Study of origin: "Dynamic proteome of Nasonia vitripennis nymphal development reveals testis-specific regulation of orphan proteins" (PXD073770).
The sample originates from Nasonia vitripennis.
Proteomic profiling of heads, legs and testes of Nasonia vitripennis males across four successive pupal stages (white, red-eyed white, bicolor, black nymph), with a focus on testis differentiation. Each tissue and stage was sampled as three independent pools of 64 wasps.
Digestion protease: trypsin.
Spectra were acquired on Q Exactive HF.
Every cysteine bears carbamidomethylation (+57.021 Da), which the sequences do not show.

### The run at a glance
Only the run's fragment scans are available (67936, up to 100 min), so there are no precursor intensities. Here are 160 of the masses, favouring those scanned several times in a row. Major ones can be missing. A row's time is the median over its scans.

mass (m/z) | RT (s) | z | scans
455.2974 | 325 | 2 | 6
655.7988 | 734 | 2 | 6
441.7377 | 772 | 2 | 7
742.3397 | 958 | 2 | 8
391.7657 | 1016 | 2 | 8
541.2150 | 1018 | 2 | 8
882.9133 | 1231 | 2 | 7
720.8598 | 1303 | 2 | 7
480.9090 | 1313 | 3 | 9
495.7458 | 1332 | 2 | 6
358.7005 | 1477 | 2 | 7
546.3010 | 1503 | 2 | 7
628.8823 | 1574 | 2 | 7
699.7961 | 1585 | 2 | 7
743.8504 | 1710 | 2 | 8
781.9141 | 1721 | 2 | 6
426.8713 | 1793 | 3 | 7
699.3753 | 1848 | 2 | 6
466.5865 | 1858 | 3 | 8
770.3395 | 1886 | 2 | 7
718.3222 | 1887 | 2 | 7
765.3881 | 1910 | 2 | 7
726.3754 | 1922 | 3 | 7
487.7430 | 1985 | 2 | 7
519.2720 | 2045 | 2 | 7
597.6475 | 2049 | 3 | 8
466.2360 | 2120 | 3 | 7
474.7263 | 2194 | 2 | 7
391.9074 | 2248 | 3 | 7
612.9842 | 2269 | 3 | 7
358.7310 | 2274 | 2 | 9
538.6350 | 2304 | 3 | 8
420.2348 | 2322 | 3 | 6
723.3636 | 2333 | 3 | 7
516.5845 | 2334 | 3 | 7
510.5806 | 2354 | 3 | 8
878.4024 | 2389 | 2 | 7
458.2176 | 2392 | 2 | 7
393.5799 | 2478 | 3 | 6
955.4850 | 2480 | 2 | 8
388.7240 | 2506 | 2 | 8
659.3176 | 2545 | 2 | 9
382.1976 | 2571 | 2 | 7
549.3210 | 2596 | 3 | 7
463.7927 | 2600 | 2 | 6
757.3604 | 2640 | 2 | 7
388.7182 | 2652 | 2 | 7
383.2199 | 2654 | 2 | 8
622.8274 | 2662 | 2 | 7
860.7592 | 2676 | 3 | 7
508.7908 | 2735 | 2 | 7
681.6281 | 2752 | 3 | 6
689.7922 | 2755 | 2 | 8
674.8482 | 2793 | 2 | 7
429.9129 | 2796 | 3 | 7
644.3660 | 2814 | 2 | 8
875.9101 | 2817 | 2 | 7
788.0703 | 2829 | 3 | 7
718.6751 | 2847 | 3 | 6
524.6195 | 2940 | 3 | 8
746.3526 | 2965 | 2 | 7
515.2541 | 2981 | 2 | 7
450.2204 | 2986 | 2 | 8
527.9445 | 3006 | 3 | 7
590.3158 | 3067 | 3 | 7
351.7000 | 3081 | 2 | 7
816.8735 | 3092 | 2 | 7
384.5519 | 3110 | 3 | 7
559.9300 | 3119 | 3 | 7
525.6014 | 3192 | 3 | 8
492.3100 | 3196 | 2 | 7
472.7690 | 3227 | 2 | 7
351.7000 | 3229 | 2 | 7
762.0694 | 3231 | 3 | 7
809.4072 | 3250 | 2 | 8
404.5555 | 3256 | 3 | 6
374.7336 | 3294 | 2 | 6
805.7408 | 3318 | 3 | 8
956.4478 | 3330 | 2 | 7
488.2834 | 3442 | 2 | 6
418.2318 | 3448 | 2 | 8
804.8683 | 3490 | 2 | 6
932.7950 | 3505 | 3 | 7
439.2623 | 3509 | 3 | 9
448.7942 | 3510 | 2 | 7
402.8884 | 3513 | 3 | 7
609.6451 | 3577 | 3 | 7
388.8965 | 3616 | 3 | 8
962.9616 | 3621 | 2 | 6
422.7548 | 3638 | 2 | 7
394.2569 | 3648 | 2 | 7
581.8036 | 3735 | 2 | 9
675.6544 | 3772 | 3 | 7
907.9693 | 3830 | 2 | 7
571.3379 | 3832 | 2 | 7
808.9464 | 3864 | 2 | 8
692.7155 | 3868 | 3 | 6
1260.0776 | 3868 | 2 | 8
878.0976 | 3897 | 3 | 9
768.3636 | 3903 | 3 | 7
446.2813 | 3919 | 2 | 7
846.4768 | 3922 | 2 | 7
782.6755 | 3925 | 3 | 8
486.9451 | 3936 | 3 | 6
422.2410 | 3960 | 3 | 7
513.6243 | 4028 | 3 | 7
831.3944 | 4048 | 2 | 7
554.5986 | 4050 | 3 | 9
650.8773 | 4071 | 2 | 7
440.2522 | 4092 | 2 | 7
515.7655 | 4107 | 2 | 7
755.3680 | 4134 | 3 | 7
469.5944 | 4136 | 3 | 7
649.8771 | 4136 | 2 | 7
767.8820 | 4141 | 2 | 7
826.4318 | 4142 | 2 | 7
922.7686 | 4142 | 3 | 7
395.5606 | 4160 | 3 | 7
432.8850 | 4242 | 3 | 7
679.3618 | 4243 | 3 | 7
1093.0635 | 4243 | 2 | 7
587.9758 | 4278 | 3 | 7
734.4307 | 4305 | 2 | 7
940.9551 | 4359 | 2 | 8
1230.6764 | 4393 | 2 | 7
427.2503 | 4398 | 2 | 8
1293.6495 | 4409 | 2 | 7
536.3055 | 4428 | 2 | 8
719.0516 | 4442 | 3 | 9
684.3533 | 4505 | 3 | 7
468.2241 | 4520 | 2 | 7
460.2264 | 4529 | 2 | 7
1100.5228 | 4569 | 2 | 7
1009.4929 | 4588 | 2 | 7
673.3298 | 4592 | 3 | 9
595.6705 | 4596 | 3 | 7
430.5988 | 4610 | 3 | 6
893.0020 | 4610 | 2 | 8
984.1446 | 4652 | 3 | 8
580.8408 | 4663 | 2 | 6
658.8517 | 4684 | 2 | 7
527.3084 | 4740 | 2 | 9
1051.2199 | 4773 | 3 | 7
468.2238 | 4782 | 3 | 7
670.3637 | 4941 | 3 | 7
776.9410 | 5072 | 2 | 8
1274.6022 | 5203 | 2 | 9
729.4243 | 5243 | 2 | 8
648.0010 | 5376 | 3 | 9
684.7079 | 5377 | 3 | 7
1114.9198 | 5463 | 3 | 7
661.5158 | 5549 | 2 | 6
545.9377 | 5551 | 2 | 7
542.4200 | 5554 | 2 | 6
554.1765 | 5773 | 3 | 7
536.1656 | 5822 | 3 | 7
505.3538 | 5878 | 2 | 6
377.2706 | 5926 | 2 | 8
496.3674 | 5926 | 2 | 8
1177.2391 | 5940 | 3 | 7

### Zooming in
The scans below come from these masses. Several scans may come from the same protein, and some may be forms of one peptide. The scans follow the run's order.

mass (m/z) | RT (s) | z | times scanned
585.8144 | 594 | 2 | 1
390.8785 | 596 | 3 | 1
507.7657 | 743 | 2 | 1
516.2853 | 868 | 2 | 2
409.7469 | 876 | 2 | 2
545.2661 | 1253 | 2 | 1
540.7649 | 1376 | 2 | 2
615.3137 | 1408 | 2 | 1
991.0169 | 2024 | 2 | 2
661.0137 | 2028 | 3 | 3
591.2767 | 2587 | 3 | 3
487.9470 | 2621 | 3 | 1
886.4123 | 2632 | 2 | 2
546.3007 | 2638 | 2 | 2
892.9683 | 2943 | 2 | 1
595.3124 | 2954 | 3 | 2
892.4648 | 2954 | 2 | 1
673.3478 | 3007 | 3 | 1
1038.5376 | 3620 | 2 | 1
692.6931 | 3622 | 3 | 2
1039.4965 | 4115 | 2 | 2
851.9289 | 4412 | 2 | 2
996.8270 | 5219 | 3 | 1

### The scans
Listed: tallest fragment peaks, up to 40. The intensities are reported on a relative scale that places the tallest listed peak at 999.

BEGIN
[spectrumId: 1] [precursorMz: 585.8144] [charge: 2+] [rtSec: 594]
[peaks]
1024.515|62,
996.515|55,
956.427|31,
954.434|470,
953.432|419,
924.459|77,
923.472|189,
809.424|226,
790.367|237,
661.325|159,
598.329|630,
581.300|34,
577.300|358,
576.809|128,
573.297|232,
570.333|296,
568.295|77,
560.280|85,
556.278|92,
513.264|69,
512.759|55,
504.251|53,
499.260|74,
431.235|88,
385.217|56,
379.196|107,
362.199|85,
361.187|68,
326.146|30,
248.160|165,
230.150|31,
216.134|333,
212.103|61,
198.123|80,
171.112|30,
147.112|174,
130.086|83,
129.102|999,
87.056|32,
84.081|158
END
First choice: RVENVPNNTK (very high, 99%)
Protein: non-specific serine/threonine protein kinase (A0A7M7T6N7)
Peak identities:
84.081 imm(K-NH3)
87.056 imm(N)
129.102 y1-H2O
130.086 y1-NH3
147.112 y1
212.103 int. PN
230.150 y2-H2O
248.160 y2
326.146 int. PNN
362.199 y3
385.217 b3
499.260 b4
504.251 b9-NH3++
512.759 b9++
513.264 b9++ 13C
570.333 a5
573.297 y5
576.809 p-H2O++
577.300 p-NH3++
581.300 b5-NH3
598.329 b5
809.424 b7
923.472 b8
996.515 y9-H2O
1024.515 b9
Looks chimeric with: SKYETEANAR, 2+, precursor 584.78. Ions: b2 216.134, b3 379.196, y4 431.235, y5 560.280, y6 661.325, y7 790.367, y8 953.432

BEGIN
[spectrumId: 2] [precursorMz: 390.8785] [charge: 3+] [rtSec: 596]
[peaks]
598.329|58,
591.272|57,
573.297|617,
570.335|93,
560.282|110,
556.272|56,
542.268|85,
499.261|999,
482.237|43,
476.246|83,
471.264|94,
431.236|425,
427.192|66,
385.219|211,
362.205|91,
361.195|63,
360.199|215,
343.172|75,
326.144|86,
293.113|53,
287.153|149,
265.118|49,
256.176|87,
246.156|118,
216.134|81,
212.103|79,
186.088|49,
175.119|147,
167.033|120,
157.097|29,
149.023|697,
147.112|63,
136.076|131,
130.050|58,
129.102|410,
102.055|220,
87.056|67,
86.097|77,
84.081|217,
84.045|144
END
Same neutral mass as scan 1, in a different charge state and at about the same time. The peaks in common include that scan's b3, b4, b5, y1, y3 and y5.
First choice: RVENVPNNTK (very high, 99%)
Protein: non-specific serine/threonine protein kinase (A0A7M7T6N7)
Peak identities:
84.045 imm(E-H2O)
84.081 imm(K-NH3)
87.056 imm(N)
102.055 imm(E)
129.102 y1-H2O
147.112 y1
256.176 b2
287.153 y5++
326.144 int. PNN
362.205 y3
385.219 b3
427.192 int. PNNT
471.264 a4
476.246 y4
482.237 b4-NH3
499.261 b4
556.272 y5-NH3
570.335 a5
573.297 y5
598.329 b5

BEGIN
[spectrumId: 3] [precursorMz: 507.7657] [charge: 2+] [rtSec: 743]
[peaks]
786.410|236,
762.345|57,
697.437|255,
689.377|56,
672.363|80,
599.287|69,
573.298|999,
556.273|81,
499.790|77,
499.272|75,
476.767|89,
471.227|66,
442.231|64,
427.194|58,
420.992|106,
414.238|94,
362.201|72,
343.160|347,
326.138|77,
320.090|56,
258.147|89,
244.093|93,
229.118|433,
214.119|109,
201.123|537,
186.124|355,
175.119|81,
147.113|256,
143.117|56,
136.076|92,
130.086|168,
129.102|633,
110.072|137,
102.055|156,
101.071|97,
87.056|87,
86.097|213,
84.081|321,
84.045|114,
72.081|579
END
Compared with scan 2, this peptide measures about 156.10 Da lighter. The peaks in common include scan 2's y1, y3 and y5. Shifted by that mass: that scan's b3 to 229.118 (b2 here), b4 to 343.160 (b3 here), b5 to 442.231 (b4 here).
First choice: VENVPNNTK (very high, 99%)
Protein: non-specific serine/threonine protein kinase (A0A7M7T6N7)
Peak identities:
72.081 imm(V)
84.045 imm(E-H2O)
84.081 imm(K-NH3)
87.056 imm(N)
102.055 imm(E)
129.102 y1-H2O
130.086 y1-NH3
147.113 y1
186.124 int. NV-CO
201.123 a2
214.119 int. NV
229.118 b2
244.093 int. EN
326.138 b3-NH3
343.160 b3
362.201 y3
427.194 int. PNNT
442.231 b4
556.273 y5-NH3
573.298 y5
672.363 y6
786.410 y7

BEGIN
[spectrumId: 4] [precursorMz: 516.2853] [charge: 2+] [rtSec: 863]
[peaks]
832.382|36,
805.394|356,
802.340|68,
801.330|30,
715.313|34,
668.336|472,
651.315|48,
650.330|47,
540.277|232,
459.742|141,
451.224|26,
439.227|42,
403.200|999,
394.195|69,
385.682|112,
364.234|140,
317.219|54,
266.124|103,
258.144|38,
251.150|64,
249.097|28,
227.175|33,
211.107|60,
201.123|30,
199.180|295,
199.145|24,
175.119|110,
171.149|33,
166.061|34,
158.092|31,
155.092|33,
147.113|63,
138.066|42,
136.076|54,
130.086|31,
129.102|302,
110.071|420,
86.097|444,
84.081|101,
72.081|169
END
First choice: IIHQTTYR (very high, 99%)
Protein: non-specific serine/threonine protein kinase (A0A7M7T6N7)
Peak identities:
86.097 imm(L/I)
110.071 imm(H)
136.076 imm(Y)
158.092 y1-NH3
175.119 y1
199.180 a2
227.175 b2
251.150 int. IH
266.124 int. HQ
364.234 b3
394.195 y6-H2O++
403.200 y6++
439.227 y3
459.742 y7++
540.277 y4
650.330 y5-H2O
651.315 y5-NH3
668.336 y5
805.394 y6

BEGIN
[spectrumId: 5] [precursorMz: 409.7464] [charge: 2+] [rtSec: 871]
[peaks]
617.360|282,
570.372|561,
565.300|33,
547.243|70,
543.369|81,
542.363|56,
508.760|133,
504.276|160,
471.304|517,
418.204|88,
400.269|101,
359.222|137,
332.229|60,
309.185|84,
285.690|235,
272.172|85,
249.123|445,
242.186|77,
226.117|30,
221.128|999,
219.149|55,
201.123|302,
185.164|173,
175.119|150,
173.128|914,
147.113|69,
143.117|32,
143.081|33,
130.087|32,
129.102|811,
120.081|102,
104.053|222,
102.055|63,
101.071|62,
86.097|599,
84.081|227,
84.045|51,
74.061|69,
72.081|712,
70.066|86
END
First choice: TFVAKPR (very high, 99%)
Protein: non-specific serine/threonine protein kinase (A0A7M7T6N7)
Peak identities:
70.066 imm(P)
72.081 imm(V)
74.061 a1
84.081 imm(K-NH3)
120.081 imm(F)
175.119 y1
221.128 a2
249.123 b2
272.172 y2
285.690 y5++
359.222 y6++
400.269 y3
471.304 y4
570.372 y5

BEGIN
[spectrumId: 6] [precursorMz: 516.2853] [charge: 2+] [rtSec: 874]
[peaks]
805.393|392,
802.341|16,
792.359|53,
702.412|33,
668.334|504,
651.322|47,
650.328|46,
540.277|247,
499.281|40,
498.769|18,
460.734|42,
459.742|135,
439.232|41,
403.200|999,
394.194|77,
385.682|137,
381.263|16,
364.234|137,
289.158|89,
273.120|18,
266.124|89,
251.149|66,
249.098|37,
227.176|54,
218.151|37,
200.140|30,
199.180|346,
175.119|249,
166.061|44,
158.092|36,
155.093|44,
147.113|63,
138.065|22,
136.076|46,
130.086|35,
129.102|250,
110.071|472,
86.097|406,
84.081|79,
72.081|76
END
The same precursor as scan 4 and at about the same time. Recurring here: scan 4's b3, y1, y3, y4, y5, y6, y6++ and y7++.
First choice: IIHQTTYR (very high, 99%)
Protein: non-specific serine/threonine protein kinase (A0A7M7T6N7)
Peak identities:
86.097 imm(L/I)
110.071 imm(H)
136.076 imm(Y)
158.092 y1-NH3
175.119 y1
199.180 a2
227.176 b2
251.149 int. IH
266.124 int. HQ
364.234 b3
394.194 y6-H2O++
403.200 y6++
439.232 y3
459.742 y7++
540.277 y4
650.328 y5-H2O
668.334 y5
805.393 y6

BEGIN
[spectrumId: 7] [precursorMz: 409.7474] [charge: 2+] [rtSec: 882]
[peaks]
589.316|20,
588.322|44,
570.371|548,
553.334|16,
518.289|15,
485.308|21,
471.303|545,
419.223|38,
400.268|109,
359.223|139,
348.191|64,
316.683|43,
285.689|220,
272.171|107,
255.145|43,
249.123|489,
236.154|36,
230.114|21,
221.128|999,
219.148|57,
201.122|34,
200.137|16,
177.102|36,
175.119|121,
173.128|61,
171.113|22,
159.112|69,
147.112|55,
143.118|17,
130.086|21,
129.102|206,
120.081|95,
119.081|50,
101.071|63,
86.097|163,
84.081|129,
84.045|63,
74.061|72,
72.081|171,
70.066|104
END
The same precursor as scan 5 and at about the same time. Shared peaks include scan 5's b2, y1, y2, y3, y4, y5, y5++ and y6++.
First choice: TFVAKPR (very high, 99%)
Protein: non-specific serine/threonine protein kinase (A0A7M7T6N7)
Peak identities:
70.066 imm(P)
72.081 imm(V)
74.061 a1
84.081 imm(K-NH3)
120.081 imm(F)
143.118 int. VA-CO
171.113 int. VA
175.119 y1
200.137 int. AK
221.128 a2
236.154 y4++
249.123 b2
255.145 y2-NH3
272.171 y2
285.689 y5++
348.191 b3
359.223 y6++
400.268 y3
419.223 b4
471.303 y4
570.371 y5

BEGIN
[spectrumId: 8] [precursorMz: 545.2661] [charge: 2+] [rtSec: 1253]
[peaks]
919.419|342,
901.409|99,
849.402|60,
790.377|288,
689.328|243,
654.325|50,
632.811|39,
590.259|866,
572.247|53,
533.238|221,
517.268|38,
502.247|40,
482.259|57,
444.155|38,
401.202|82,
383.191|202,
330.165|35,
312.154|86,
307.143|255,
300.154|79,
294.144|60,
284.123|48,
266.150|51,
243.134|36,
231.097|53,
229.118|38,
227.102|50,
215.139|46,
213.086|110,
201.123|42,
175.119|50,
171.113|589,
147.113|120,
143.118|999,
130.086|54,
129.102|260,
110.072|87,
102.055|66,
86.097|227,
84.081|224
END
First choice: AVETVGPECK (very high, 99%)
Protein: non-specific serine/threonine protein kinase (A0A7M7T6N7)
Peak identities:
84.081 imm(K-NH3)
102.055 imm(E)
129.102 y1-H2O
130.086 y1-NH3
143.118 a2
147.113 y1
171.113 b2
201.123 int. TV
213.086 int. ET-H2O
227.102 int. PE
229.118 int. VE
231.097 int. ET
284.123 int. GPE
300.154 b3
307.143 y2
312.154 int. VET-H2O
330.165 int. VET
383.191 b4-H2O
401.202 b4
444.155 int. GPEC
482.259 b5-H2O
533.238 y4
572.247 y5-H2O
590.259 y5
689.328 y6
790.377 y7
901.409 y8-H2O
919.419 y8

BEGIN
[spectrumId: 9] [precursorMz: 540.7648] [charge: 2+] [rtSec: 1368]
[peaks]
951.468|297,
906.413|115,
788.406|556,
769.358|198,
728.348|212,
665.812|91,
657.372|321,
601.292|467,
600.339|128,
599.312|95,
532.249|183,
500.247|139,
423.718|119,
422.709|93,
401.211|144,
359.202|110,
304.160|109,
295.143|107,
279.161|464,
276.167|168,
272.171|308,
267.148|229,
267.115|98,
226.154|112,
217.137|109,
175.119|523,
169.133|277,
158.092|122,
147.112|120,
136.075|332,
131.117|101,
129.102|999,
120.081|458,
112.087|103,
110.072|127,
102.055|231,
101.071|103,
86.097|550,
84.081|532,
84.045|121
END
First choice: FFNDRPER (very high, 98%)
Protein: non-specific serine/threonine protein kinase (A0A7M7T6N7)
Peak identities:
84.045 imm(E-H2O)
102.055 imm(E)
112.087 imm(R-NH3)
120.081 imm(F)
158.092 y1-NH3
175.119 y1
267.148 a2
279.161 y4++
295.143 b2
304.160 y2
401.211 y3
532.249 p-NH3++
769.358 y6-NH3
906.413 b7

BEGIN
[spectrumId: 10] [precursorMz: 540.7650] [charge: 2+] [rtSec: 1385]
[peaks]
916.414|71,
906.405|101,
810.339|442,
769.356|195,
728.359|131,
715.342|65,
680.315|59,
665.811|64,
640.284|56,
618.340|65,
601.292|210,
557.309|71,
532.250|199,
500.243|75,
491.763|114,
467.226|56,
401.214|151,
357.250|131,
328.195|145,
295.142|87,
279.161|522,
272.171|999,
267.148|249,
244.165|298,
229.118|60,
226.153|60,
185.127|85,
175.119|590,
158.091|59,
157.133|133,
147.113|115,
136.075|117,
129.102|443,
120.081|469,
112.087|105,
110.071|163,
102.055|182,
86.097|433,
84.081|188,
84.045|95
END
The same precursor as scan 9 and at about the same time. Shared peaks include that scan's b2, b7, y1, y3 and y4++.
First choice: FFNDRPER (very high, 99%)
Protein: non-specific serine/threonine protein kinase (A0A7M7T6N7)
Peak identities:
84.045 imm(E-H2O)
102.055 imm(E)
112.087 imm(R-NH3)
120.081 imm(F)
158.091 y1-NH3
175.119 y1
267.148 a2
279.161 y4++
295.142 b2
401.214 y3
467.226 y7++
532.250 p-NH3++
557.309 y4
680.315 b5
769.356 y6-NH3
906.405 b7
916.414 y7-NH3

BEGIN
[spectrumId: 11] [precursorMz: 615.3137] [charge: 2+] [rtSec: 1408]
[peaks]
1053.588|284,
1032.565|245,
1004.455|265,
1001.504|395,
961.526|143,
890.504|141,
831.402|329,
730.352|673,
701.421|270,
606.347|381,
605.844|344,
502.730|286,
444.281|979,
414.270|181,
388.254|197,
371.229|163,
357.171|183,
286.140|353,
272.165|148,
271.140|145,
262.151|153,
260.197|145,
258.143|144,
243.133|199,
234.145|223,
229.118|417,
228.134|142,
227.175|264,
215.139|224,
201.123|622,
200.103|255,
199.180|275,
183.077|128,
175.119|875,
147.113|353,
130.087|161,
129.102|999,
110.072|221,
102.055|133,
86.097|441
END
First choice: VEGLTPGHEYK (very high, 99%)
Protein: non-specific serine/threonine protein kinase (A0A7M7T6N7)
Peak identities:
86.097 imm(L/I)
102.055 imm(E)
110.072 imm(H)
129.102 y1-H2O
130.087 y1-NH3
147.113 y1
201.123 a2
229.118 b2
258.143 a3
286.140 b3
730.352 y6
831.402 y7
1001.504 y9

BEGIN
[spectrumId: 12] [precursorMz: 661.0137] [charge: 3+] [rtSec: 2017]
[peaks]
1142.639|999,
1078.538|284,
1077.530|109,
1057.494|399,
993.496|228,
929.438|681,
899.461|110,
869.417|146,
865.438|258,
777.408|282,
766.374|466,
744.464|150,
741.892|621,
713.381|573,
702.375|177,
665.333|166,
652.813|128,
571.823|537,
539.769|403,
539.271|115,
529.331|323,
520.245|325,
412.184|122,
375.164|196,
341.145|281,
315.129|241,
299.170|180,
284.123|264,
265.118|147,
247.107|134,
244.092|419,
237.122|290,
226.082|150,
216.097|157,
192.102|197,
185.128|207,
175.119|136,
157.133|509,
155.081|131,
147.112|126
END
First choice: AINEAGPGEPSDVSKPITAK (high, 90%)
Protein: non-specific serine/threonine protein kinase (A0A7M7T6N7)
Peak identities:
147.112 y1
155.081 int. GP
157.133 a2
185.128 b2
216.097 int. NE-CO
226.082 int. NE-H2O
244.092 int. NE
284.123 int. PGE
299.170 b3
315.129 int. NEA
341.145 int. GPGE
529.331 y5
571.823 y11++
713.381 y14++
741.892 y15++
744.464 y7
766.374 b16-H2O++
777.408 y16++
1142.639 y11

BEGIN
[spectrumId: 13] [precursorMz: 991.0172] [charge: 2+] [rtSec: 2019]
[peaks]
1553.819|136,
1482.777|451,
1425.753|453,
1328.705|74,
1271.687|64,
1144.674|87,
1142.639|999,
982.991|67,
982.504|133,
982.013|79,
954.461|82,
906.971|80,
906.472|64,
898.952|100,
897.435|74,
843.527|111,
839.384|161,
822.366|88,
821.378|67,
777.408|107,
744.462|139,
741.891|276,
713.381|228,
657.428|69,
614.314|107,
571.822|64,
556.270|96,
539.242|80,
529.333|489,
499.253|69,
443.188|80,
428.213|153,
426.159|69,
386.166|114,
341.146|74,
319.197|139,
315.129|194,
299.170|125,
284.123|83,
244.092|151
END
Same neutral mass as scan 12, in a different charge state and at about the same time. The peaks in common include that scan's b3, y5, y7, y11, y11++, y14++, y15++ and y16++.
First choice: AINEAGPGEPSDVSKPITAK (very high, 99%)
Protein: non-specific serine/threonine protein kinase (A0A7M7T6N7)
Peak identities:
244.092 int. NE
284.123 int. PGE
299.170 b3
315.129 int. NEA
319.197 y3
341.146 int. GPGE
428.213 b4
499.253 b5
529.333 y5
539.242 b6-NH3
556.270 b6
571.822 y11++
614.314 int. PSDVSK
657.428 y6
713.381 y14++
741.891 y15++
744.462 y7
777.408 y16++
821.378 b9-H2O
822.366 b9-NH3
839.384 b9
843.527 y8
898.952 y18++
982.013 p-H2O++
982.504 p-NH3++
1142.639 y11
1271.687 y12
1328.705 y13
1425.753 y14
1482.777 y15
1553.819 y16

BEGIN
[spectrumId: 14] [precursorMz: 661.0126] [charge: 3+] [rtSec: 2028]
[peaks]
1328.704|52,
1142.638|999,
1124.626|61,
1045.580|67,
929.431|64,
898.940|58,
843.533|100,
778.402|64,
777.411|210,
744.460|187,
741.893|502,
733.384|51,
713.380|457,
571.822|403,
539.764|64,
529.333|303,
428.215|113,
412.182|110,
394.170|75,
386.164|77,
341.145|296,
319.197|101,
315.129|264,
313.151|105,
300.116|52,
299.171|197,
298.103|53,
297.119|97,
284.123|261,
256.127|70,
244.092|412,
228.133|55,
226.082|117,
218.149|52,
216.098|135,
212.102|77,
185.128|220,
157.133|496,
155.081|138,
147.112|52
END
Same precursor as scan 12 and at about the same time. Recurring here: scan 12's y1, y5, y7, y11, y11++, y14++, y15++ and y16++.
First choice: AINEAGPGEPSDVSKPITAK (very high, 99%)
Protein: non-specific serine/threonine protein kinase (A0A7M7T6N7)
Peak identities:
147.112 y1
155.081 int. GP
157.133 a2
185.128 b2
212.102 int. GPG
216.098 int. NE-CO
218.149 y2
226.082 int. NE-H2O
228.133 int. IN
244.092 int. NE
284.123 int. PGE
297.119 int. NEA-H2O
299.171 b3
300.116 int. PSD
315.129 int. NEA
319.197 y3
341.145 int. GPGE
428.215 b4
529.333 y5
571.822 y11++
713.380 y14++
733.384 y15-NH3++
741.893 y15++
744.460 y7
777.411 y16++
843.533 y8
1045.580 y10
1124.626 y11-H2O
1142.638 y11
1328.704 y13

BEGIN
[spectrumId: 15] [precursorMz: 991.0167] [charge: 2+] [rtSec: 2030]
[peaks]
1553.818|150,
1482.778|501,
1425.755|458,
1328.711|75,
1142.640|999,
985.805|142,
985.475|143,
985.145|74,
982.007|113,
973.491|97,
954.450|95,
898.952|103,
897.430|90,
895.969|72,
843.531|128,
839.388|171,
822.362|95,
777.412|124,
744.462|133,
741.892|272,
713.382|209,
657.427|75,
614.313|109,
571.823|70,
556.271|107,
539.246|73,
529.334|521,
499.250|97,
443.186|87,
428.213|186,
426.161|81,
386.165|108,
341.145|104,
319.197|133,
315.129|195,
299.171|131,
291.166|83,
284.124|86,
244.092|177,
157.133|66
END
Same neutral mass as scan 12, at another charge and at about the same time. Recurring here: scan 12's b3, y5, y7, y11, y11++, y14++, y15++ and y16++.
First choice: AINEAGPGEPSDVSKPITAK (very high, 99%)
Protein: non-specific serine/threonine protein kinase (A0A7M7T6N7)
Peak identities:
157.133 a2
244.092 int. NE
284.124 int. PGE
299.171 b3
315.129 int. NEA
319.197 y3
341.145 int. GPGE
428.213 b4
499.250 b5
529.334 y5
539.246 b6-NH3
556.271 b6
571.823 y11++
614.313 int. PSDVSK
657.427 y6
713.382 y14++
741.892 y15++
744.462 y7
777.412 y16++
822.362 b9-NH3
839.388 b9
843.531 y8
898.952 y18++
982.007 p-H2O++
1142.640 y11
1328.711 y13
1425.755 y14
1482.778 y15
1553.818 y16

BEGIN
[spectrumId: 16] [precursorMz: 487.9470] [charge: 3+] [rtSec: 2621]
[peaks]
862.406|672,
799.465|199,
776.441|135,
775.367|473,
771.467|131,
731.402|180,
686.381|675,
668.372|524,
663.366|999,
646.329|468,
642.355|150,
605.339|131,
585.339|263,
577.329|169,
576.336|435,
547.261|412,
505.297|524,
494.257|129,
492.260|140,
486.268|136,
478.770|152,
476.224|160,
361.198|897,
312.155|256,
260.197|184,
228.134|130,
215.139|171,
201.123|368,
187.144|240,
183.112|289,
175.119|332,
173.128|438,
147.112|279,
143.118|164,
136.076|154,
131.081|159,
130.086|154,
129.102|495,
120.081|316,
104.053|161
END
First choice: TLRDVTLSAGSTLK (very high, 99%)
Protein: non-specific serine/threonine protein kinase (A0A7M7T6N7)
Peak identities:
129.102 y1-H2O
130.086 y1-NH3
147.112 y1
187.144 a2
215.139 b2
260.197 y2
486.268 b4
505.297 y5
576.336 y6
585.339 b5
663.366 y7
668.372 b6-H2O
686.381 b6
771.467 a7
799.465 b7
Looks chimeric with: LSEVADWR, 2+, precursor 488.25. Ions: y1 175.119, b2 201.123, y2 361.198, y3 476.224, y4 547.261, y5 646.329, y6 775.367, y7 862.406

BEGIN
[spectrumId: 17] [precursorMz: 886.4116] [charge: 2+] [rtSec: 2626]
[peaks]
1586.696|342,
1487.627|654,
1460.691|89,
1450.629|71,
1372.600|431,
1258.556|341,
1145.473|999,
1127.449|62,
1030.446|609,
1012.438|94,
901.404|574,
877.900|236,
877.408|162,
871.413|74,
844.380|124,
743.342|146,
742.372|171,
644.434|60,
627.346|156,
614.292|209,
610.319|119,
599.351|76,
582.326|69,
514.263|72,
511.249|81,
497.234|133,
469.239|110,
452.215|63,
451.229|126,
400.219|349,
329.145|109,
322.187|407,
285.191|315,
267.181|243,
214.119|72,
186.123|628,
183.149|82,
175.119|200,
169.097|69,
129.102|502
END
First choice: GKVDNLDEGTEYEFR (very high, 99%)
Protein: non-specific serine/threonine protein kinase (A0A7M7T6N7)
Peak identities:
169.097 b2-NH3
175.119 y1
186.123 b2
267.181 b3-H2O
285.191 b3
322.187 y2
329.145 int. VDN
400.219 b4
451.229 y3
497.234 b5-NH3
514.263 b5
599.351 a6
610.319 b6-NH3
614.292 y4
627.346 b6
742.372 b7
743.342 y5
844.380 y6
871.413 b8
877.408 p-H2O++
877.900 p-NH3++
901.404 y7
1030.446 y8
1145.473 y9
1258.556 y10
1372.600 y11
1450.629 b13
1487.627 y12
1586.696 y13

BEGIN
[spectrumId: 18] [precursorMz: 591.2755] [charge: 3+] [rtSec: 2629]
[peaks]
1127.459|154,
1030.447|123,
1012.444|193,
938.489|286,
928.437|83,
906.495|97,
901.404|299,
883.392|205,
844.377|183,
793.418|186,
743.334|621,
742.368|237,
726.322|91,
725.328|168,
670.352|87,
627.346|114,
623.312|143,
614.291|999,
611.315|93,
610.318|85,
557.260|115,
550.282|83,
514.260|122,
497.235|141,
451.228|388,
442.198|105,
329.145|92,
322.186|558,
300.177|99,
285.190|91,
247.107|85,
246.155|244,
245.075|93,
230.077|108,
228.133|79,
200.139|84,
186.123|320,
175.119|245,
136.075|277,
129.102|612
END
The same neutral mass as scan 17, at another charge and at about the same time. The peaks in common include that scan's y1, y2, y3, y4, y5, y6, y7 and y8.
First choice: GKVDNLDEGTEYEFR (very high, 99%)
Protein: non-specific serine/threonine protein kinase (A0A7M7T6N7)
Peak identities:
136.075 imm(Y)
175.119 y1
186.123 b2
200.139 int. NL-CO
228.133 int. NL
230.077 int. DN
245.075 int. DE
285.190 b3
322.186 y2
329.145 int. VDN
442.198 y7-H2O++
451.228 y3
497.235 b5-NH3
514.260 b5
610.318 b6-NH3
614.291 y4
627.346 b6
725.328 y5-H2O
742.368 b7
743.334 y5
844.377 y6
883.392 y7-H2O
901.404 y7
928.437 b9
1012.444 b10-NH3
1030.447 y8
1127.459 y9-H2O

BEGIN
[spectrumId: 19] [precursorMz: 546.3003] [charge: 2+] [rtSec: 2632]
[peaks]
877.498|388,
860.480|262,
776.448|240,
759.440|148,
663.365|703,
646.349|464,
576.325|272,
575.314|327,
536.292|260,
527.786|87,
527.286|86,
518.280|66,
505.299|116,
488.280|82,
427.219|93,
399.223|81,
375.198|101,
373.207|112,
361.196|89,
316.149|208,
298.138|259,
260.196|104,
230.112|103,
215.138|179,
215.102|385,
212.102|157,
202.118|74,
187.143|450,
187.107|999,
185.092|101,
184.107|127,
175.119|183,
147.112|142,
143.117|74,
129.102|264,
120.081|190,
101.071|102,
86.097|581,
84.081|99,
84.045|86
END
Relative to scan 16, the neutral mass is about 370.23 Da lighter. The peaks in common include scan 16's y1, y2, y5 and y7. Shifted by that mass: that scan's b5 to 215.102 (b2 here), b6 to 316.149 (b3 here).
First choice: DVTLSAGSTLK (very high, 99%)
Protein: non-specific serine/threonine protein kinase (A0A7M7T6N7)
Peak identities:
84.081 imm(K-NH3)
86.097 imm(L/I)
129.102 y1-H2O
147.112 y1
187.107 a2
187.143 int. TL-CO
215.102 b2
215.138 int. TL
260.196 y2
298.138 b3-H2O
316.149 b3
373.207 int. TLSA
505.299 y5
663.365 y7
776.448 y8
877.498 y9
Looks chimeric with: QTTLASLAER, 2+, precursor 545.30. Ions: y1 175.119, b2 230.112, y3 375.198, y4 488.280, y5 575.314, y6 646.349, y8 860.480

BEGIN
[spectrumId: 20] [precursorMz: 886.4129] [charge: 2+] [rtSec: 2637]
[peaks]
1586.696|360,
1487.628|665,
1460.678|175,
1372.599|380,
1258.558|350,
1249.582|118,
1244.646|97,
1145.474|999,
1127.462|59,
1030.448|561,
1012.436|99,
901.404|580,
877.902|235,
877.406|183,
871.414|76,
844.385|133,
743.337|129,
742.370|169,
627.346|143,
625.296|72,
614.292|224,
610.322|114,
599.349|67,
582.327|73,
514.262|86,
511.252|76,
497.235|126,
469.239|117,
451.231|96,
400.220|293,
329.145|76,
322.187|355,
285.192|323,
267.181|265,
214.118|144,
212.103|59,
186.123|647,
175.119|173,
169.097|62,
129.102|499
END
The same precursor as scan 17 and at about the same time. Recurring here: that scan's y6, y7, y8, y9, y10, y11, y12 and y13.
First choice: GKVDNLDEGTEYEFR (very high, 99%)
Protein: non-specific serine/threonine protein kinase (A0A7M7T6N7)
Peak identities:
169.097 b2-NH3
175.119 y1
186.123 b2
267.181 b3-H2O
285.192 b3
322.187 y2
329.145 int. VDN
400.220 b4
451.231 y3
497.235 b5-NH3
514.262 b5
599.349 a6
610.322 b6-NH3
614.292 y4
627.346 b6
742.370 b7
743.337 y5
844.385 y6
871.414 b8
877.406 p-H2O++
877.902 p-NH3++
901.404 y7
1012.436 y8-H2O
1030.448 y8
1127.462 y9-H2O
1145.474 y9
1258.558 y10
1372.599 y11
1487.628 y12
1586.696 y13

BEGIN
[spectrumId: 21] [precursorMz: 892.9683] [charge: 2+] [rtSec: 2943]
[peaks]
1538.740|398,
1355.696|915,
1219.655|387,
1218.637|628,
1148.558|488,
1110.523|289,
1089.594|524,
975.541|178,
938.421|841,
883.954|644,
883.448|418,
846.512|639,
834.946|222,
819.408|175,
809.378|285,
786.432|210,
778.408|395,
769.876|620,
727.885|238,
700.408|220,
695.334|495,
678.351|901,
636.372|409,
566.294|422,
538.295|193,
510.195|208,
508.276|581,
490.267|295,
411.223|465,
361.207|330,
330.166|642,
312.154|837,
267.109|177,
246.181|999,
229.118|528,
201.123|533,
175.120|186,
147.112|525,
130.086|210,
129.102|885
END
First choice: DITVHENEPIKFDVK with an M+1 precursor (very high, 99%)
Protein: non-specific serine/threonine protein kinase (A0A7M7T6N7)
Peak identities:
129.102 y1-H2O
130.086 y1-NH3
147.112 y1
201.123 a2
229.118 b2
246.181 y2
267.109 int. HE
312.154 b3-H2O
330.166 b3
361.207 y3
411.223 b4-H2O
490.267 y4-H2O
508.276 y4
510.195 int. HENE
538.295 a5
566.294 b5
636.372 y5
678.351 y11++
695.334 b6
727.885 y12++
769.876 b13++
778.408 y13++
809.378 b7
819.408 b14++
834.946 y14++
846.512 y7
883.954 p-NH3++
938.421 b8
975.541 y8
1089.594 y9
1148.558 b10
1218.637 y10
1355.696 y11
1538.740 b13

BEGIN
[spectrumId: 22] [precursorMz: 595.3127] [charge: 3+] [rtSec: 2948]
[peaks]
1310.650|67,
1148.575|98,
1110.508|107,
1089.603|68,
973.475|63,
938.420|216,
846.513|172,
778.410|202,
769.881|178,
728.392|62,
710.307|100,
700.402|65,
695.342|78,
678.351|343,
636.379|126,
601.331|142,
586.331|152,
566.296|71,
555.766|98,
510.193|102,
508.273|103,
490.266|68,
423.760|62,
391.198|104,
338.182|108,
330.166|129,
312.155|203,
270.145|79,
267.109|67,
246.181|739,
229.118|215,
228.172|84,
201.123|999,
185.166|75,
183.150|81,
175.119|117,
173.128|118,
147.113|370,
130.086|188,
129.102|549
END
First choice: DITVHENEPIKFDVK (very high, 99%)
Protein: non-specific serine/threonine protein kinase (A0A7M7T6N7)
Peak identities:
129.102 y1-H2O
130.086 y1-NH3
147.113 y1
201.123 a2
228.172 y2-H2O
229.118 b2
246.181 y2
267.109 int. HE
312.155 b3-H2O
330.166 b3
338.182 int. TVH
391.198 int. KFD
423.760 y7++
490.266 y4-H2O
508.273 y4
510.193 int. HENE
566.296 b5
636.379 y5
678.351 y11++
695.342 b6
700.402 int. PIKFDV
769.881 b13++
778.410 y13++
846.513 y7
938.420 b8
1089.603 y9
1148.575 b10

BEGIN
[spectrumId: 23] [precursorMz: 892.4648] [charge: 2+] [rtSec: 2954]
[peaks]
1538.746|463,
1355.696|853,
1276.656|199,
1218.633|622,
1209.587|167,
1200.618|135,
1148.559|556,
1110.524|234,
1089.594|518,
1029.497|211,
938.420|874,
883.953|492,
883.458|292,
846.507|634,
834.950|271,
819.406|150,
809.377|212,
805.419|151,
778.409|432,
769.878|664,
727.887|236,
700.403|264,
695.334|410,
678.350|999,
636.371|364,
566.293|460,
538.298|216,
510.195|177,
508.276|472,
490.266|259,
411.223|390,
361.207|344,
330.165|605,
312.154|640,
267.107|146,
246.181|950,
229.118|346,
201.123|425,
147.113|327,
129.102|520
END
Same neutral mass as scan 22, at another charge and at about the same time. The peaks in common include scan 22's y1, y2, y4, y5, y7, y9, y11++ and y13++.
First choice: DITVHENEPIKFDVK (very high, 99%)
Protein: non-specific serine/threonine protein kinase (A0A7M7T6N7)
Peak identities:
129.102 y1-H2O
147.113 y1
201.123 a2
229.118 b2
246.181 y2
267.107 int. HE
312.154 b3-H2O
330.165 b3
361.207 y3
411.223 b4-H2O
490.266 y4-H2O
508.276 y4
510.195 int. HENE
538.298 a5
566.293 b5
636.371 y5
678.350 y11++
695.334 b6
700.403 int. PIKFDV
727.887 y12++
769.878 b13++
778.409 y13++
809.377 b7
819.406 b14++
834.950 y14++
846.507 y7
883.458 p-H2O++
883.953 p-NH3++
938.420 b8
1089.594 y9
1148.559 b10
1200.618 y10-H2O
1218.633 y10
1276.656 b11
1355.696 y11
1538.746 b13

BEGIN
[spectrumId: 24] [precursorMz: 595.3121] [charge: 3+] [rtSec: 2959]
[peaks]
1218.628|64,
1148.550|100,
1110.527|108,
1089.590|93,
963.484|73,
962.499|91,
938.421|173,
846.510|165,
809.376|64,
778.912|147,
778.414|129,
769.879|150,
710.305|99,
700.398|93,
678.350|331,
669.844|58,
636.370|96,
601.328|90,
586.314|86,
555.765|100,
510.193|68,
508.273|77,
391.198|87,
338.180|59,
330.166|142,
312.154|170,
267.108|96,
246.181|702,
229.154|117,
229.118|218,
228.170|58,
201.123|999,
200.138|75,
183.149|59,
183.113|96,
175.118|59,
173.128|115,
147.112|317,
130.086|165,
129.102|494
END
Same neutral mass as scan 23, at another charge and at about the same time. Recurring here: scan 23's y2, y4, y5, y7, y9, y10, y11++ and y13++.
First choice: DITVHENEPIKFDVK (very high, 99%)
Protein: non-specific serine/threonine protein kinase (A0A7M7T6N7)
Peak identities:
129.102 y1-H2O
130.086 y1-NH3
147.112 y1
201.123 a2
228.170 y2-H2O
229.118 b2
229.154 y2-NH3
246.181 y2
267.108 int. HE
312.154 b3-H2O
330.166 b3
338.180 int. TVH
391.198 int. KFD
508.273 y4
510.193 int. HENE
636.370 y5
669.844 y11-NH3++
678.350 y11++
700.398 int. PIKFDV
769.879 b13++
778.414 y13++
778.912 y13++ 13C
809.376 b7
846.510 y7
938.421 b8
1089.590 y9
1148.550 b10
1218.628 y10

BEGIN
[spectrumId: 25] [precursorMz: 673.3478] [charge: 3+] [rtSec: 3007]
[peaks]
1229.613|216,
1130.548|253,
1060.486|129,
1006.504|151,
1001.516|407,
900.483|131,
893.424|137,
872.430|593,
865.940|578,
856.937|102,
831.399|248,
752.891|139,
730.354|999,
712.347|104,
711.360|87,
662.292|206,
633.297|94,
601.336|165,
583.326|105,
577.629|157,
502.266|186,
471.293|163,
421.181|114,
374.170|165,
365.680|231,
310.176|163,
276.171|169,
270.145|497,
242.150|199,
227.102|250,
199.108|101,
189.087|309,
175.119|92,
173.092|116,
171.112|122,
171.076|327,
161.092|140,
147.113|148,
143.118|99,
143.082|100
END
Against scan 11, this peptide measures about 788.41 Da heavier. Shared peaks include that scan's y1, y6 and y7.
First choice: STVPEFKVEGLTPGHEYK (very high, 99%)
Protein: non-specific serine/threonine protein kinase (A0A7M7T6N7)
Peak identities:
143.118 int. GL-CO
147.113 y1
161.092 a2
171.076 b2-H2O
171.112 int. GL
189.087 b2
199.108 int. TP
227.102 int. PE
270.145 b3-H2O
276.171 int. FK
310.176 y2
365.680 y6++
374.170 int. PEF
421.181 int. PGHE
502.266 int. PEFK
577.629 y15+++
601.336 int. PEFKV
633.297 y5
712.347 y6-H2O
730.354 y6
752.891 y13++
831.399 y7
856.937 y15-H2O++
865.940 y15++
1130.548 y10
1229.613 y11

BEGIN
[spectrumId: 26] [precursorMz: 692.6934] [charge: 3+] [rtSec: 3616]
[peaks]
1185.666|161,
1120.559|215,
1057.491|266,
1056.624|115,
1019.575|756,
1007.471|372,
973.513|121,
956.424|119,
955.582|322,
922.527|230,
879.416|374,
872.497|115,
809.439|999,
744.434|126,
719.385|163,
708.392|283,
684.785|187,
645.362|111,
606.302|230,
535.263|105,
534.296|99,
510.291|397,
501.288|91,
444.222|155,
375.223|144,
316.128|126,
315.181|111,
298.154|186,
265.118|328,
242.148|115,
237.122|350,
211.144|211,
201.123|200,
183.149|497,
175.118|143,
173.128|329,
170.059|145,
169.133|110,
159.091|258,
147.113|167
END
First choice: WKEPVSDGGTPITGYIVEK (high, 90%)
Protein: non-specific serine/threonine protein kinase (A0A7M7T6N7)
Peak identities:
147.113 y1
159.091 imm(W)
183.149 int. PI-CO
211.144 int. PI
298.154 b2-NH3
315.181 b2
375.223 y3
444.222 b3
501.288 y9-H2O++
510.291 y9++
645.362 int. PITGYI
708.392 y6
809.439 y7
922.527 y8
1019.575 y9
1057.491 b10
Looks chimeric with: TYIQCIASICR, 2+, precursor 692.84. Ions: y1 175.118, b2 265.118, y4 535.263, y5 606.302, y6 719.385, y7 879.416, y8 1007.471, y9 1120.559

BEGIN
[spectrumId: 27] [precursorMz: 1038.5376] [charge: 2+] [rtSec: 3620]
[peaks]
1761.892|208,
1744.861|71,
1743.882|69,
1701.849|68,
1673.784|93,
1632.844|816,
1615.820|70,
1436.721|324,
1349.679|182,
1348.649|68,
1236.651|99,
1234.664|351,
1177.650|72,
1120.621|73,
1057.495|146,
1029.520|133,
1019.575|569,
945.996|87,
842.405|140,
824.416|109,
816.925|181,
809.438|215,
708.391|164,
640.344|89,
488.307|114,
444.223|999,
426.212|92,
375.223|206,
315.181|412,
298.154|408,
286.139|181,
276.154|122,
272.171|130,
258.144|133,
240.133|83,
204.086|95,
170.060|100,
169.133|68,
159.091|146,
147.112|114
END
Same neutral mass as scan 26, in a different charge state and at about the same time. Recurring here: that scan's b2, b3, b10, y1, y3, y6, y7 and y9.
First choice: WKEPVSDGGTPITGYIVEK (very high, 99%)
Protein: non-specific serine/threonine protein kinase (A0A7M7T6N7)
Peak identities:
147.112 y1
159.091 imm(W)
258.144 y2-H2O
276.154 y2
298.154 b2-NH3
315.181 b2
375.223 y3
426.212 b3-H2O
444.223 b3
488.307 y4
640.344 b5
708.391 y6
809.438 y7
816.925 y16++
842.405 b7
1019.575 y9
1029.520 p-H2O++
1057.495 b10
1120.621 y10
1177.650 y11
1234.664 y12
1349.679 y13
1436.721 y14
1615.820 y16-NH3
1632.844 y16
1701.849 b16
1743.882 y17-H2O
1744.861 y17-NH3
1761.892 y17

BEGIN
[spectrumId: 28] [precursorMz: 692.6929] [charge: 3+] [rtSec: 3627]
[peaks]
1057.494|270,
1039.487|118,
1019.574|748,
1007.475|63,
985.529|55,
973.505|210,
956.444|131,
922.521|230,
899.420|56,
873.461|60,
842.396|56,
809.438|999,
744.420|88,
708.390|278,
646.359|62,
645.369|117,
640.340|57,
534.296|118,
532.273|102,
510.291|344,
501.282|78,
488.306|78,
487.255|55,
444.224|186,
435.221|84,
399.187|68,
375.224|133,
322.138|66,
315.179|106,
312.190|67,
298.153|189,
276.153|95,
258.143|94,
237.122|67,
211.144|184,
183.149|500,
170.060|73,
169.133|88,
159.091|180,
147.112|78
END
Same precursor as scan 26 and at about the same time. Shared peaks include that scan's b10, y1, y3, y6, y7, y8, y9 and y9++.
First choice: WKEPVSDGGTPITGYIVEK (very high, 99%)
Protein: non-specific serine/threonine protein kinase (A0A7M7T6N7)
Peak identities:
147.112 y1
159.091 imm(W)
183.149 int. PI-CO
211.144 int. PI
258.143 y2-H2O
276.153 y2
298.153 b2-NH3
312.190 int. TPI
315.179 b2
322.138 int. TGY
375.224 y3
399.187 int. PVSD
435.221 int. ITGY
444.224 b3
488.306 y4
501.282 y9-H2O++
510.291 y9++
532.273 int. PITGY
640.340 b5
708.390 y6
809.438 y7
842.396 b7
899.420 b8
922.521 y8
956.444 b9
1019.574 y9
1039.487 b10-H2O
1057.494 b10

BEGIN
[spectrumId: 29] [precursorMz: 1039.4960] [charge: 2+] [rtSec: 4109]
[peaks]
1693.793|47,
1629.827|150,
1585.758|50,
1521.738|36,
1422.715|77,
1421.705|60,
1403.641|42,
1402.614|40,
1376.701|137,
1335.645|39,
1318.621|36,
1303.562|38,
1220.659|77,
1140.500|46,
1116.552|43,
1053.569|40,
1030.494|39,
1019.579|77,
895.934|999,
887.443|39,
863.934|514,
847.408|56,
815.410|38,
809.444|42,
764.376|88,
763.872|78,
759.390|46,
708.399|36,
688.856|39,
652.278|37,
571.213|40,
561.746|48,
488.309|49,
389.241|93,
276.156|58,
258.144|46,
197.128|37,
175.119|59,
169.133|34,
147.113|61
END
First choice: WTPPM(ox)NDGGSPITGYVIEK (very high, 99%)
Protein: non-specific serine/threonine protein kinase (A0A7M7T6N7)
Peak identities:
147.113 y1
258.144 y2-H2O
276.156 y2
389.241 y3
488.309 y4
708.399 y6
809.444 y7
815.410 y16-CH4SO++
847.408 y16++
863.934 y17-CH4SO++
895.934 y17++
1019.579 y9
1030.494 p-H2O++
1220.659 y12
1693.793 y16

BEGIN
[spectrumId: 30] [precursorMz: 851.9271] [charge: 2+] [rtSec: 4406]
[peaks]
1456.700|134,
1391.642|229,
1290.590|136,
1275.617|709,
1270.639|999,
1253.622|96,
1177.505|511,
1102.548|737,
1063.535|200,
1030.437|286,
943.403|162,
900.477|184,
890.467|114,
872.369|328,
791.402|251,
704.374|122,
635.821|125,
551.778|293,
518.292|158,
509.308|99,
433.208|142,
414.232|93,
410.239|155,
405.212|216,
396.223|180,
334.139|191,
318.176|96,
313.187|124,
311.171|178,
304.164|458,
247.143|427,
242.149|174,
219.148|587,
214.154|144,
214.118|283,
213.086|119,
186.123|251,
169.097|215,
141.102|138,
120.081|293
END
First choice: VFGEPAPDVSWSINGK (very high, 99%)
Protein: non-specific serine/threonine protein kinase (A0A7M7T6N7)
Peak identities:
120.081 imm(F)
141.102 int. PA-CO
169.097 int. PA
186.123 y2-H2O
213.086 int. PD
219.148 a2
247.143 b2
304.164 b3
318.176 y3
334.139 int. FGE
405.212 a4
414.232 y4-NH3
433.208 b4
518.292 y5
551.778 y10++
635.821 y12++
704.374 y6
791.402 y7
890.467 y8
1102.548 y10
1253.622 y12-NH3
1270.639 y12
1456.700 y14

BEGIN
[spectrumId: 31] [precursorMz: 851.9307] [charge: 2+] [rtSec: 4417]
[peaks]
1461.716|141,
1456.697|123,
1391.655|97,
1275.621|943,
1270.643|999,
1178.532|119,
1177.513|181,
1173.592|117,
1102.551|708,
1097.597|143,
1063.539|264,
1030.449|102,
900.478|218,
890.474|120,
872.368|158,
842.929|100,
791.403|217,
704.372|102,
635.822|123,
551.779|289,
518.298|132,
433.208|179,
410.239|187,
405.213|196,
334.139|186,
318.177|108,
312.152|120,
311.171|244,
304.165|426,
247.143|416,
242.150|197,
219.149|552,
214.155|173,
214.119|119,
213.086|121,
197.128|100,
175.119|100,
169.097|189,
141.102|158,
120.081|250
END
The same precursor as scan 30 and at about the same time. Recurring here: scan 30's y6, y7, y8, y10, y10++, y12, y12++ and y14.
First choice: VFGEPAPDVSWSINGK (high, 90%)
Protein: non-specific serine/threonine protein kinase (A0A7M7T6N7)
Peak identities:
120.081 imm(F)
141.102 int. PA-CO
169.097 int. PA
213.086 int. PD
219.149 a2
247.143 b2
304.165 b3
318.177 y3
334.139 int. FGE
405.213 a4
433.208 b4
518.298 y5
551.779 y10++
635.822 y12++
704.372 y6
791.403 y7
890.474 y8
1102.551 y10
1173.592 y11
1270.643 y12
1456.697 y14

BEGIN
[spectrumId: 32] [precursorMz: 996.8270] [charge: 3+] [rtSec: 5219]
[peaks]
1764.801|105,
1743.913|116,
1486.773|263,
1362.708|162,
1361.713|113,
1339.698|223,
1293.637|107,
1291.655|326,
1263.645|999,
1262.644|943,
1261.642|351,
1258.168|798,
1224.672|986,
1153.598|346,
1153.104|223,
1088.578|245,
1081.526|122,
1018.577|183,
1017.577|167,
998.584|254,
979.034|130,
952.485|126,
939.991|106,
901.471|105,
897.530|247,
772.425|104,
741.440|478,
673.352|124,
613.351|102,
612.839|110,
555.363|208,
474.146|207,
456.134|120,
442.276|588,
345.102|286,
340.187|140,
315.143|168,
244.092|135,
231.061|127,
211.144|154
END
First choice: DDGGEPIEGYLVEKFDPETGVWLPIGR (very high, 99%)
Protein: non-specific serine/threonine protein kinase (A0A7M7T6N7)
Peak identities:
211.144 int. PI
231.061 b2
244.092 int. GGE
340.187 int. EPI
345.102 b4
442.276 y4
456.134 b5-H2O
474.146 b5
555.363 y5
612.839 y11++
673.352 int. PIEGYL
741.440 y6
897.530 y8
998.584 y9
1088.578 y19++
1153.104 y20++
1153.598 y20++ 13C
1224.672 y11
1258.168 y22++
1339.698 y12
1486.773 y13
1743.913 y15
1764.801 b16

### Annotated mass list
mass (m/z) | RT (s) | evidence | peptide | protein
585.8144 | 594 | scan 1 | RVENVPNNTK | non-specific serine/threonine protein kinase (A0A7M7T6N7)
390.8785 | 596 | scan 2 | RVENVPNNTK | non-specific serine/threonine protein kinase (A0A7M7T6N7)
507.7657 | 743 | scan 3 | VENVPNNTK | non-specific serine/threonine protein kinase (A0A7M7T6N7)
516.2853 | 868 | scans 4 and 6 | IIHQTTYR | non-specific serine/threonine protein kinase (A0A7M7T6N7)
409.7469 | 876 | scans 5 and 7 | TFVAKPR | non-specific serine/threonine protein kinase (A0A7M7T6N7)
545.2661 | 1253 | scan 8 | AVETVGPECK | non-specific serine/threonine protein kinase (A0A7M7T6N7)
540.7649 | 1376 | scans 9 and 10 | FFNDRPER | non-specific serine/threonine protein kinase (A0A7M7T6N7)
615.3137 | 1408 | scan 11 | VEGLTPGHEYK | non-specific serine/threonine protein kinase (A0A7M7T6N7)
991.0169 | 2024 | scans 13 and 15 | AINEAGPGEPSDVSKPITAK | non-specific serine/threonine protein kinase (A0A7M7T6N7)
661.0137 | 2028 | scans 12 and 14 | AINEAGPGEPSDVSKPITAK | non-specific serine/threonine protein kinase (A0A7M7T6N7)
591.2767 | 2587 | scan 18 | GKVDNLDEGTEYEFR | non-specific serine/threonine protein kinase (A0A7M7T6N7)
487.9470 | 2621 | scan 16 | TLRDVTLSAGSTLK | non-specific serine/threonine protein kinase (A0A7M7T6N7)
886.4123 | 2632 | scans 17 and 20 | GKVDNLDEGTEYEFR | non-specific serine/threonine protein kinase (A0A7M7T6N7)
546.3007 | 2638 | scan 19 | DVTLSAGSTLK | non-specific serine/threonine protein kinase (A0A7M7T6N7)
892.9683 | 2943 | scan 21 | DITVHENEPIKFDVK with an M+1 precursor | non-specific serine/threonine protein kinase (A0A7M7T6N7)
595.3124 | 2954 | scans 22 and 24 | DITVHENEPIKFDVK | non-specific serine/threonine protein kinase (A0A7M7T6N7)
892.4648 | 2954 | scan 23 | DITVHENEPIKFDVK | non-specific serine/threonine protein kinase (A0A7M7T6N7)
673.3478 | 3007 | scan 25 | STVPEFKVEGLTPGHEYK | non-specific serine/threonine protein kinase (A0A7M7T6N7)
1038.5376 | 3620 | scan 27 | WKEPVSDGGTPITGYIVEK | non-specific serine/threonine protein kinase (A0A7M7T6N7)
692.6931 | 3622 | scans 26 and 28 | WKEPVSDGGTPITGYIVEK | non-specific serine/threonine protein kinase (A0A7M7T6N7)
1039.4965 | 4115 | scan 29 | WTPPM(ox)NDGGSPITGYVIEK | non-specific serine/threonine protein kinase (A0A7M7T6N7)
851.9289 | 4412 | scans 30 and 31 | VFGEPAPDVSWSINGK | non-specific serine/threonine protein kinase (A0A7M7T6N7)
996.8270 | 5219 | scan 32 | DDGGEPIEGYLVEKFDPETGVWLPIGR | non-specific serine/threonine protein kinase (A0A7M7T6N7)

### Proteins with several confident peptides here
- Scans 1, 2, 3, 4, 5, 6, 7, 8, 9, 10, 11, 12, 13, 14, 15, 16, 17, 18, 19, 20, 21, 22, 23, 24, 25, 26, 27, 28, 29, 30, 31 and 32: 17 peptides of non-specific serine/threonine protein kinase (A0A7M7T6N7). These scans cover residues 4759-4777, 4788-4812, 4815-4834, 4849-4905, 4960-5004, 5054-5072, 5125-5131 and 5141-5154 of its 9453 residues.